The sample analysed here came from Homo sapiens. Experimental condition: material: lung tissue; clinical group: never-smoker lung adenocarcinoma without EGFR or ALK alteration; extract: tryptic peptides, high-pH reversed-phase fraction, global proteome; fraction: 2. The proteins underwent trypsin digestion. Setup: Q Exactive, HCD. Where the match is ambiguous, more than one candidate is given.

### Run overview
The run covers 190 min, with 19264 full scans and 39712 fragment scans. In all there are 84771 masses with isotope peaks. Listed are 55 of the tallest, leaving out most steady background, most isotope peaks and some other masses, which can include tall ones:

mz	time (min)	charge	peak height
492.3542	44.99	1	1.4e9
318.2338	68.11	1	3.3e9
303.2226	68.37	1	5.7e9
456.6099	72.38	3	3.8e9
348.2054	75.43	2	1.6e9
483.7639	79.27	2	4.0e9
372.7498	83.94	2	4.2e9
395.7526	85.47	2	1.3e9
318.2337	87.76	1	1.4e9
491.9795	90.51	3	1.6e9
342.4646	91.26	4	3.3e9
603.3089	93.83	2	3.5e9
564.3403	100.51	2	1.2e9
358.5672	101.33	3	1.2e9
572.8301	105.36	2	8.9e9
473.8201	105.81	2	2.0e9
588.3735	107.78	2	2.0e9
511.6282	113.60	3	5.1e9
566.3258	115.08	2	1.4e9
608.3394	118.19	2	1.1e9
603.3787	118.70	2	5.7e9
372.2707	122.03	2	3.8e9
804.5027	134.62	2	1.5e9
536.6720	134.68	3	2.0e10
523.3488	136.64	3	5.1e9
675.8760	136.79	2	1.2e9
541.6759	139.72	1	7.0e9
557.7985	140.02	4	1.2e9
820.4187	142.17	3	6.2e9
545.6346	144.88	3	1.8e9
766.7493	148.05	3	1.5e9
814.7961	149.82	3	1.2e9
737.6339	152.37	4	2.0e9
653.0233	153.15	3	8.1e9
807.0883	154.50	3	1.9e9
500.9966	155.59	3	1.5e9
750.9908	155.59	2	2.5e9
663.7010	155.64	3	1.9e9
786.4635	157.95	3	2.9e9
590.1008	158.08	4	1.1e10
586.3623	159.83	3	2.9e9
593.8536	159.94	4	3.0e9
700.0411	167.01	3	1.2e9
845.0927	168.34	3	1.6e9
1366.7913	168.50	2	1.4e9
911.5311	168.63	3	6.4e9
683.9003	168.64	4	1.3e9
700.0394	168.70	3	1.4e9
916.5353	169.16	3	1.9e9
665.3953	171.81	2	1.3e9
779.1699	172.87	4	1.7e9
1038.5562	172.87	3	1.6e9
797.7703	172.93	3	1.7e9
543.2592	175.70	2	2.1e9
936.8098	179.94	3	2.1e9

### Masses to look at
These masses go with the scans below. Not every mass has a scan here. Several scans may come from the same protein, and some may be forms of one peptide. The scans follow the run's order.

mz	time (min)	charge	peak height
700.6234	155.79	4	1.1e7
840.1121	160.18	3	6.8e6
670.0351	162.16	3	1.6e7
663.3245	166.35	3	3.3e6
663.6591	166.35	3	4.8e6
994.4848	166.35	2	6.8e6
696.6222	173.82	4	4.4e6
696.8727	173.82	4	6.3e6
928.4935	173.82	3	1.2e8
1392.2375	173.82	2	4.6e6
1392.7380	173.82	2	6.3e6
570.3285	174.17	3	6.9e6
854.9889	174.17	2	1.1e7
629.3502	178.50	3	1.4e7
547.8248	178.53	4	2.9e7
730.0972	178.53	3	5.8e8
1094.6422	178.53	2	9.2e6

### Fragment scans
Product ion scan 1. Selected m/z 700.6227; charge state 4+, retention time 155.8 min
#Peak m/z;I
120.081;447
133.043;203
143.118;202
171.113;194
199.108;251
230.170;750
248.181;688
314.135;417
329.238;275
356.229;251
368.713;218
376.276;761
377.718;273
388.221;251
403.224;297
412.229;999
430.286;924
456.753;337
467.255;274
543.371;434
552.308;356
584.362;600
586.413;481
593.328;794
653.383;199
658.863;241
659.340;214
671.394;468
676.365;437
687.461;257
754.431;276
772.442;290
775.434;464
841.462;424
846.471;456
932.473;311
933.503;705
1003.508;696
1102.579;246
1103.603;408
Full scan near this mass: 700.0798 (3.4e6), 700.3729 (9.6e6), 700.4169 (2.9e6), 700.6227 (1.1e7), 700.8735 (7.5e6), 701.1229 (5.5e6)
Proposed peptides: {"(tmt)-VTPGSTC(cam)AVFGLGGVGLSAVM(ox)GC(cam)K(tmt)": "strong"}
From: All-trans-retinol dehydrogenase [NAD(+)] ADH1B (ADH1B, P00325) (or a close relative)
Peak labels:
* 430.286 = b2
* 593.328 = y3
* 376.276 = y1
* 230.170 = tag ion
* 933.503 = y7-CH4SO
* 1003.508 = b8
* 584.362 = b4
* 671.394 = b5
* 775.434 = y5-CH4SO
* 846.471 = y6-CH4SO
* 120.081 = imm(F)
* 676.365 = y4-CH4SO
* 1103.603 = y9-CH4SO
* 932.473 = b7
* 772.442 = b6
* 754.431 = b6-H2O
* 329.238 = b1
* 1102.579 = b9
* 133.043 = imm(C(cam))
* 653.383 = b5-H2O

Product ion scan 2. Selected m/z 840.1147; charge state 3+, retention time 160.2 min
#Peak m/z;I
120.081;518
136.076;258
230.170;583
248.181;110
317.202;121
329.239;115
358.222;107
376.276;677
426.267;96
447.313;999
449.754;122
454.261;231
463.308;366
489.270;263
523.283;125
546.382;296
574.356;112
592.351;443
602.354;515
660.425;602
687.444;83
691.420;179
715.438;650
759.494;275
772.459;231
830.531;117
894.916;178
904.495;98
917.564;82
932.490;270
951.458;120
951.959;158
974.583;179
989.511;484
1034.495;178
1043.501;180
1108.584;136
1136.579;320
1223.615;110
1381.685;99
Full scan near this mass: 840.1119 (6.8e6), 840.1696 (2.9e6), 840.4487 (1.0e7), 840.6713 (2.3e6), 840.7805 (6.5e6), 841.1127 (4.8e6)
Proposed peptides: {"(tmt)-VC(cam)LIGC(cam)GFSTGYGSAVNVAK(tmt)": "very strong"}
From: All-trans-retinol dehydrogenase [NAD(+)] ADH1B (ADH1B, P00325) (or a close relative)
Peak labels:
* 447.313 = y2
* 376.276 = y1
* 715.438 = b4
* 660.425 = y4
* 230.170 = tag ion
* 120.081 = imm(F)
* 602.354 = b3
* 989.511 = b7
* 1136.579 = b8
* 546.382 = y3
* 759.494 = y5
* 932.490 = b6
* 489.270 = b2
* 136.076 = imm(Y)
* 772.459 = b5
* 974.583 = y8
* 1108.584 = a8
* 830.531 = y6
* 329.239 = b1
* 574.356 = a3
* 1223.615 = b9
* 1381.685 = b11
* 904.495 = a6
* 687.444 = a4
* 917.564 = y7

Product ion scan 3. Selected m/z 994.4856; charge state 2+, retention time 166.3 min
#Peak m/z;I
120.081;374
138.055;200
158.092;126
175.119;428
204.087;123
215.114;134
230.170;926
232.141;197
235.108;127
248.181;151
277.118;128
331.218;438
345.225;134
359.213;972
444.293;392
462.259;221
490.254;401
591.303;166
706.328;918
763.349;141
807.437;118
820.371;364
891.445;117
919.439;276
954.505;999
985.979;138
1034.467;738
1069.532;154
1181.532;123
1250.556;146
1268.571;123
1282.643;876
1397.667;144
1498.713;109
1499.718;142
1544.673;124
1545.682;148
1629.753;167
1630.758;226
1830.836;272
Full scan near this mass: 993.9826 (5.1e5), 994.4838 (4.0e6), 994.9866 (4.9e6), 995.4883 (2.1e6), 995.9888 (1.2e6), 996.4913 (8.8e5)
Proposed peptides: {"(tmt)-EMTDGGVDFSFEVIGR": "very strong"}
From: All-trans-retinol dehydrogenase [NAD(+)] ADH1B (ADH1B, P00325) (or a close relative)
Peak labels:
* 954.505 = y8
* 359.213 = b1
* 230.170 = tag ion
* 706.328 = b4
* 1282.643 = y12
* 1034.467 = b8
* 331.218 = a1
* 175.119 = y1
* 490.254 = b2
* 444.293 = y4
* 120.081 = imm(F)
* 820.371 = b6
* 919.439 = b7
* 1630.758 = y15 13C
* 462.259 = a2
* 232.141 = y2
* 1629.753 = y15
* 591.303 = b3
* 1069.532 = y9
* 1545.682 = b12 13C
* 1250.556 = b10-H2O
* 1397.667 = y13
* 1499.718 = y14 13C
* 763.349 = b5
* 985.979 = prec-NH3(2+)
* 215.114 = y2-NH3
* 345.225 = y3
* 277.118 = internal-FE
* 235.108 = internal-FS
* 158.092 = y1-NH3
* 1544.673 = b12
* 1268.571 = b10
* 1181.532 = b9
* 807.437 = y7
* 891.445 = a7
* 1498.713 = y14

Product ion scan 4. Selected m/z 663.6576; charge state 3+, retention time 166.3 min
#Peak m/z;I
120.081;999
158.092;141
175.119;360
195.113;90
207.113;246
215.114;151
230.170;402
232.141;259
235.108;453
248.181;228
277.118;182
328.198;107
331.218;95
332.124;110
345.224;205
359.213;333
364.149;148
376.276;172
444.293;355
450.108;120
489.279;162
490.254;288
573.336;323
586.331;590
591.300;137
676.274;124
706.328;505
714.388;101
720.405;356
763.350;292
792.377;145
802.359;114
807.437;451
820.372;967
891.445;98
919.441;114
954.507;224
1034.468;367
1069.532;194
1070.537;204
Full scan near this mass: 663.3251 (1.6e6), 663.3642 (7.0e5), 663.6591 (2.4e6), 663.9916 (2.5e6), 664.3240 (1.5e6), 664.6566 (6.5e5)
Proposed peptides: {"(tmt)-EMTDGGVDFSFEVIGR picked at isotope +1": "very strong"}
From: All-trans-retinol dehydrogenase [NAD(+)] ADH1B (ADH1B, P00325) (or a close relative)
Peak labels:
* 120.081 = imm(F)
* 820.372 = b6
* 706.328 = b4
* 235.108 = internal-FS
* 807.437 = y7
* 230.170 = tag ion
* 1034.468 = b8
* 175.119 = y1
* 720.405 = y6
* 444.293 = y4
* 359.213 = b1
* 573.336 = y5
* 763.350 = b5
* 490.254 = b2
* 232.141 = y2
* 207.113 = internal-FS-CO
* 954.507 = y8
* 345.224 = y3
* 1070.537 = y9 13C
* 1069.532 = y9
* 277.118 = internal-FE
* 215.114 = y2-NH3
* 364.149 = internal-SFE
* 792.377 = a6
* 158.092 = y1-NH3
* 591.300 = b3
* 802.359 = b6-H2O
* 919.441 = b7
* 328.198 = y3-NH3
* 891.445 = a7
* 331.218 = a1

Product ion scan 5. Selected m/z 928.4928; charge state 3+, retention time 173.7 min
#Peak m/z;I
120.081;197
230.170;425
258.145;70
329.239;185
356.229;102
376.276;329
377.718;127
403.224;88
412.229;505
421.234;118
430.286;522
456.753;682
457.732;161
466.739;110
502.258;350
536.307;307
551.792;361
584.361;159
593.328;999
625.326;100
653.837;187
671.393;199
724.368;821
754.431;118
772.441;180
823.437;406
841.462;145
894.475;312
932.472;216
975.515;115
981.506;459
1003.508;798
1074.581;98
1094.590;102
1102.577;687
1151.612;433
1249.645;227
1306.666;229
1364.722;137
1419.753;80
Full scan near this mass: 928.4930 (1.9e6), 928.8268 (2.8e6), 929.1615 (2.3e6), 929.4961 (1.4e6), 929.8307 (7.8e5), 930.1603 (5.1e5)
Relative to scan 1, this peptide measures about 16.01 Da lighter. Shared peaks include scan 1's b4, b5, b6, b7, b8, b9, y1 and y3.
Proposed peptides: {"(tmt)-VTPGSTC(cam)AVFGLGGVGLSAVMGC(cam)K(tmt)": "very strong"}
From: All-trans-retinol dehydrogenase [NAD(+)] ADH1B (ADH1B, P00325) (or a close relative)
Peak labels:
* 593.328 = y3
* 724.368 = y4
* 1003.508 = b8
* 1102.577 = b9
* 430.286 = b2
* 981.506 = y7
* 1151.612 = y9
* 230.170 = tag ion
* 823.437 = y5
* 376.276 = y1
* 894.475 = y6
* 536.307 = y2
* 1306.666 = b11
* 1249.645 = b10
* 932.472 = b7
* 671.393 = b5
* 120.081 = imm(F)
* 329.239 = b1
* 772.441 = b6
* 584.361 = b4
* 1364.722 = y12
* 754.431 = b6-H2O
* 975.515 = a8
* 1094.590 = y8
* 1074.581 = a9
* 1419.753 = b12
* 258.145 = internal-GLS

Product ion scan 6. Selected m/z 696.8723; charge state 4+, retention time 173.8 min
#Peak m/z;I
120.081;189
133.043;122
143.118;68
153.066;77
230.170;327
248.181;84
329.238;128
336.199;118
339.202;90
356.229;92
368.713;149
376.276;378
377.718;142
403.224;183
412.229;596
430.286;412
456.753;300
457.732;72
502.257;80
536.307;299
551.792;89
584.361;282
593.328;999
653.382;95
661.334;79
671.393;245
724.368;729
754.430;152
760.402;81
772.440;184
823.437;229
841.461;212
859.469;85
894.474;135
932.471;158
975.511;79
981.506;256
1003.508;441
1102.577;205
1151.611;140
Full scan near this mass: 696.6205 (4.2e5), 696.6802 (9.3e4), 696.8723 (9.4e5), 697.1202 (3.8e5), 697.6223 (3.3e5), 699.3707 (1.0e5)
Proposed peptides: {"(tmt)-VTPGSTC(cam)AVFGLGGVGLSAVMGC(cam)K(tmt) picked at isotope +1": "very strong"}
From: All-trans-retinol dehydrogenase [NAD(+)] ADH1B (ADH1B, P00325) (or a close relative)
Peak labels:
* 593.328 = y3
* 724.368 = y4
* 1003.508 = b8
* 430.286 = b2
* 376.276 = y1
* 230.170 = tag ion
* 536.307 = y2
* 584.361 = b4
* 981.506 = y7
* 671.393 = b5
* 823.437 = y5
* 1102.577 = b9
* 120.081 = imm(F)
* 772.440 = b6
* 932.471 = b7
* 754.430 = b6-H2O
* 1151.611 = y9
* 894.474 = y6
* 329.238 = b1
* 133.043 = imm(C(cam))
* 653.382 = b5-H2O
* 975.511 = a8

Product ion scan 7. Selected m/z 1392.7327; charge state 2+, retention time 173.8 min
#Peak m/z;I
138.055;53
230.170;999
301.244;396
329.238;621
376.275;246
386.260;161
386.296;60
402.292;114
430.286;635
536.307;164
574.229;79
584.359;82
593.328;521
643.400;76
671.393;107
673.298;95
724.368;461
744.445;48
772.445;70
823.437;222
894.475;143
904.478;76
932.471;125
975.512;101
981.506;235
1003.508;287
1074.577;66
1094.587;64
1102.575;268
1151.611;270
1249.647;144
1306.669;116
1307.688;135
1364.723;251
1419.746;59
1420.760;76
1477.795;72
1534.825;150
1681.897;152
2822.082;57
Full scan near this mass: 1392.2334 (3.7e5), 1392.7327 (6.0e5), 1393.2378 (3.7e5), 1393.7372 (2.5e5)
Proposed peptides: {"(tmt)-VTPGSTC(cam)AVFGLGGVGLSAVMGC(cam)K(tmt) picked at isotope +1": "very strong"}
From: All-trans-retinol dehydrogenase [NAD(+)] ADH1B (ADH1B, P00325) (or a close relative)
Peak labels:
* 230.170 = tag ion
* 430.286 = b2
* 329.238 = b1
* 593.328 = y3
* 724.368 = y4
* 301.244 = a1
* 1003.508 = b8
* 1151.611 = y9
* 1102.575 = b9
* 1364.723 = y12
* 376.275 = y1
* 981.506 = y7
* 823.437 = y5
* 536.307 = y2
* 1681.897 = y15
* 1534.825 = y14
* 1249.647 = b10
* 894.475 = y6
* 932.471 = b7
* 1306.669 = b11
* 402.292 = a2
* 671.393 = b5
* 975.512 = a8
* 584.359 = b4
* 574.229 = internal-PGSTC(cam)A
* 904.478 = a7
* 1420.760 = b12 13C
* 643.400 = a5
* 1477.795 = y13
* 772.445 = b6
* 1074.577 = a9
* 1094.587 = y8
* 1419.746 = b12
* 744.445 = a6

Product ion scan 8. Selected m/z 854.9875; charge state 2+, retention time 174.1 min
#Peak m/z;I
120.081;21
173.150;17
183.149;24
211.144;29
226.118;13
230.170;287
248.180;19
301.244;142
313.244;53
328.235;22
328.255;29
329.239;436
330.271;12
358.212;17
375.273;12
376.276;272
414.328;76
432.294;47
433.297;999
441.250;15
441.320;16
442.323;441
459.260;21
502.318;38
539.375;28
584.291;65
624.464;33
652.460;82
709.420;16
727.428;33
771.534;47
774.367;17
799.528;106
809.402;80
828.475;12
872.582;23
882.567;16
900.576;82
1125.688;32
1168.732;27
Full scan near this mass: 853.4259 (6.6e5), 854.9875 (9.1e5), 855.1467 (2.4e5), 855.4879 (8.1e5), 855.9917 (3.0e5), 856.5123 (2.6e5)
Proposed peptides: {"(tmt)-VIPLFTPQC(triox)GK(tmt)": "strong"}
From: All-trans-retinol dehydrogenase [NAD(+)] ADH1B (ADH1B, P00325) (or a close relative)
Peak labels:
* 433.297 = y2
* 442.323 = b2
* 329.239 = b1
* 230.170 = tag ion
* 376.276 = y1
* 301.244 = a1
* 799.528 = b5
* 652.460 = b4
* 900.576 = b6
* 809.402 = y5
* 414.328 = a2
* 584.291 = y3
* 771.534 = a5
* 624.464 = a4
* 1125.688 = b8
* 211.144 = internal-IP
* 539.375 = b3
* 183.149 = internal-IP-CO
* 872.582 = a6
* 459.260 = internal-PLFT
* 120.081 = imm(F)
* 358.212 = internal-PLF
* 882.567 = b6-H2O
* 226.118 = internal-PQ

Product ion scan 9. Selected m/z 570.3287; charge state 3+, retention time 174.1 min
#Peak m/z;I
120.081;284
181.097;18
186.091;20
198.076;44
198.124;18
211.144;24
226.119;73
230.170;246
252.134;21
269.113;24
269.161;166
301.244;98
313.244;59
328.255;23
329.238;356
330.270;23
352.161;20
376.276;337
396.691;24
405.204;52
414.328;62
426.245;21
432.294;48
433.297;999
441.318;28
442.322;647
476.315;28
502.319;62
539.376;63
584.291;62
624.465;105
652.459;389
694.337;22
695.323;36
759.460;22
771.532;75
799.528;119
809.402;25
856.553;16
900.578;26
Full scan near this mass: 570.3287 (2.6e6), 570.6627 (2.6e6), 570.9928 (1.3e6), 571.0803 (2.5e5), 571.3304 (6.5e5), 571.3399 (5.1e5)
The same neutral mass as scan 8, at another charge and at about the same time. The peaks in common include that scan's b3, b4, b5, b6, y1, y2, y3 and y5.
Proposed peptides: {"(tmt)-VIPLFTPQC(triox)GK(tmt)": "strong"}
From: All-trans-retinol dehydrogenase [NAD(+)] ADH1B (ADH1B, P00325) (or a close relative)
Peak labels:
* 433.297 = y2
* 442.322 = b2
* 652.459 = b4
* 329.238 = b1
* 376.276 = y1
* 120.081 = imm(F)
* 230.170 = tag ion
* 799.528 = b5
* 624.465 = a4
* 301.244 = a1
* 771.532 = a5
* 226.119 = internal-PQ
* 539.376 = b3
* 584.291 = y3
* 414.328 = a2
* 405.204 = y5(2+)
* 695.323 = y4-NH3
* 900.578 = b6
* 809.402 = y5
* 211.144 = internal-IP
* 396.691 = y5-NH3(2+)
* 694.337 = y4-H2O
* 198.124 = internal-PQ-CO

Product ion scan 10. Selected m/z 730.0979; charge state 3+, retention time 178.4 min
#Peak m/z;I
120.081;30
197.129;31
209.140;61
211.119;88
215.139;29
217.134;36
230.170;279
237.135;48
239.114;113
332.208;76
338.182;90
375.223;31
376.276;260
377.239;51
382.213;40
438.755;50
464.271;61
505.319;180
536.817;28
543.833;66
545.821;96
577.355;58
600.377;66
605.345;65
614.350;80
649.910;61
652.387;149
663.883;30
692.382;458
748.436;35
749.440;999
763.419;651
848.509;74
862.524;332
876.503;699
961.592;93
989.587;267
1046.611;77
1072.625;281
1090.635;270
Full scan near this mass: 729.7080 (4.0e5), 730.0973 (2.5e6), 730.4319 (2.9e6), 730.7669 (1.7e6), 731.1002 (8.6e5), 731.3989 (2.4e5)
Proposed peptides: {"(tmt)-FSLDALITHVLPFEK(tmt)": "very strong"}
From: All-trans-retinol dehydrogenase [NAD(+)] ADH1B (ADH1B, P00325) (or a close relative)
Peak labels:
* 749.440 = y4
* 876.503 = b6
* 763.419 = b5
* 692.382 = b4
* 862.524 = y5
* 1072.625 = b8-H2O
* 230.170 = tag ion
* 1090.635 = b8
* 989.587 = b7
* 376.276 = y1
* 505.319 = y2
* 652.387 = y3
* 239.114 = internal-TH
* 961.592 = y6
* 338.182 = internal-THV
* 211.119 = internal-TH-CO
* 614.350 = b9(2+)
* 848.509 = a6
* 605.345 = b9-H2O(2+)
* 209.140 = internal-HV-CO
* 464.271 = b2
* 577.355 = b3
* 377.239 = b1
* 237.135 = internal-HV
* 375.223 = y4(2+)
* 197.129 = internal-IT-H2O
* 120.081 = imm(F)
* 663.883 = b10(2+)
* 215.139 = internal-IT

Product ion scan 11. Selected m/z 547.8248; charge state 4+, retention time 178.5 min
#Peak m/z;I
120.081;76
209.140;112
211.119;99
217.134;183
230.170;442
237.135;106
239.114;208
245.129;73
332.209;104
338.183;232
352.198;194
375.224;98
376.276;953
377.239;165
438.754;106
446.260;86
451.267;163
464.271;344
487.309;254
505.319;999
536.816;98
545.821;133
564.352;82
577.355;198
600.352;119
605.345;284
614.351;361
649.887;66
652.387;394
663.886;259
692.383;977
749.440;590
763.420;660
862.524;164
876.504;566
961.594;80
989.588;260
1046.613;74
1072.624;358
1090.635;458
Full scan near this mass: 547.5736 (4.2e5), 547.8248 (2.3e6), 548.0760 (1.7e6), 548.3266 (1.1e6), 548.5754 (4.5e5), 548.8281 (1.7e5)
Same neutral mass as scan 10, in a different charge state and at about the same time. The peaks in common include scan 10's b10(2+), y1, y2, y3, y4, y4(2+), y5 and y6.
Proposed peptides: {"(tmt)-FSLDALITHVLPFEK(tmt)": "very strong"}
From: All-trans-retinol dehydrogenase [NAD(+)] ADH1B (ADH1B, P00325) (or a close relative)
Peak labels:
* 505.319 = y2
* 692.383 = b4
* 376.276 = y1
* 763.420 = b5
* 749.440 = y4
* 876.504 = b6
* 1090.635 = b8
* 230.170 = tag ion
* 652.387 = y3
* 614.351 = b9(2+)
* 1072.624 = b8-H2O
* 464.271 = b2
* 605.345 = b9-H2O(2+)
* 989.588 = b7
* 663.886 = b10(2+)
* 487.309 = y2-H2O
* 338.183 = internal-THV
* 239.114 = internal-TH
* 577.355 = b3
* 352.198 = internal-ITH
* 217.134 = internal-PF-CO
* 377.239 = b1
* 862.524 = y5
* 451.267 = internal-ITHV
* 600.352 = y8(2+)
* 209.140 = internal-HV-CO
* 237.135 = internal-HV
* 211.119 = internal-TH-CO
* 375.224 = y4(2+)
* 446.260 = b2-H2O
* 961.594 = y6
* 120.081 = imm(F)
* 245.129 = internal-PF

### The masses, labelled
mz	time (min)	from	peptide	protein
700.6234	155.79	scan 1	(tmt)-VTPGSTC(cam)AVFGLGGVGLSAVM(ox)GC(cam)K(tmt)	ADH1B (or a close relative)
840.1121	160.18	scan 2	(tmt)-VC(cam)LIGC(cam)GFSTGYGSAVNVAK(tmt)	ADH1B (or a close relative)
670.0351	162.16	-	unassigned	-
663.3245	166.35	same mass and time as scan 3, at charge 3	(tmt)-EMTDGGVDFSFEVIGR	ADH1B (or a close relative)
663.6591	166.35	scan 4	(tmt)-EMTDGGVDFSFEVIGR picked at isotope +1	ADH1B (or a close relative)
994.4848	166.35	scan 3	(tmt)-EMTDGGVDFSFEVIGR	ADH1B (or a close relative)
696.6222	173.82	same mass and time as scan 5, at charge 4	(tmt)-VTPGSTC(cam)AVFGLGGVGLSAVMGC(cam)K(tmt)	ADH1B (or a close relative)
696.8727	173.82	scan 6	(tmt)-VTPGSTC(cam)AVFGLGGVGLSAVMGC(cam)K(tmt) picked at isotope +1	ADH1B (or a close relative)
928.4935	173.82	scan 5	(tmt)-VTPGSTC(cam)AVFGLGGVGLSAVMGC(cam)K(tmt)	ADH1B (or a close relative)
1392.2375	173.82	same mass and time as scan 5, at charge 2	(tmt)-VTPGSTC(cam)AVFGLGGVGLSAVMGC(cam)K(tmt)	ADH1B (or a close relative)
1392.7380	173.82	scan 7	(tmt)-VTPGSTC(cam)AVFGLGGVGLSAVMGC(cam)K(tmt) picked at isotope +1	ADH1B (or a close relative)
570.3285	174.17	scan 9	(tmt)-VIPLFTPQC(triox)GK(tmt)	ADH1B (or a close relative)
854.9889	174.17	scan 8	(tmt)-VIPLFTPQC(triox)GK(tmt)	ADH1B (or a close relative)
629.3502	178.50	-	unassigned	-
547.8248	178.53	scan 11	(tmt)-FSLDALITHVLPFEK(tmt)	ADH1B (or a close relative)
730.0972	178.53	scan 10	(tmt)-FSLDALITHVLPFEK(tmt)	ADH1B (or a close relative)
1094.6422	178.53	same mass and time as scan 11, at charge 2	(tmt)-FSLDALITHVLPFEK(tmt)	ADH1B (or a close relative)

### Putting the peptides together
- Scans 1, 2, 3, 4, 5, 6, 7, 8, 9, 10 and 11: 5 peptides of All-trans-retinol dehydrogenase [NAD(+)] ADH1B (ADH1B, P00325). These scans cover residues 90-100, 170-213, 257-272 and 341-355 of its 375 residues. Each could also come from a close relative.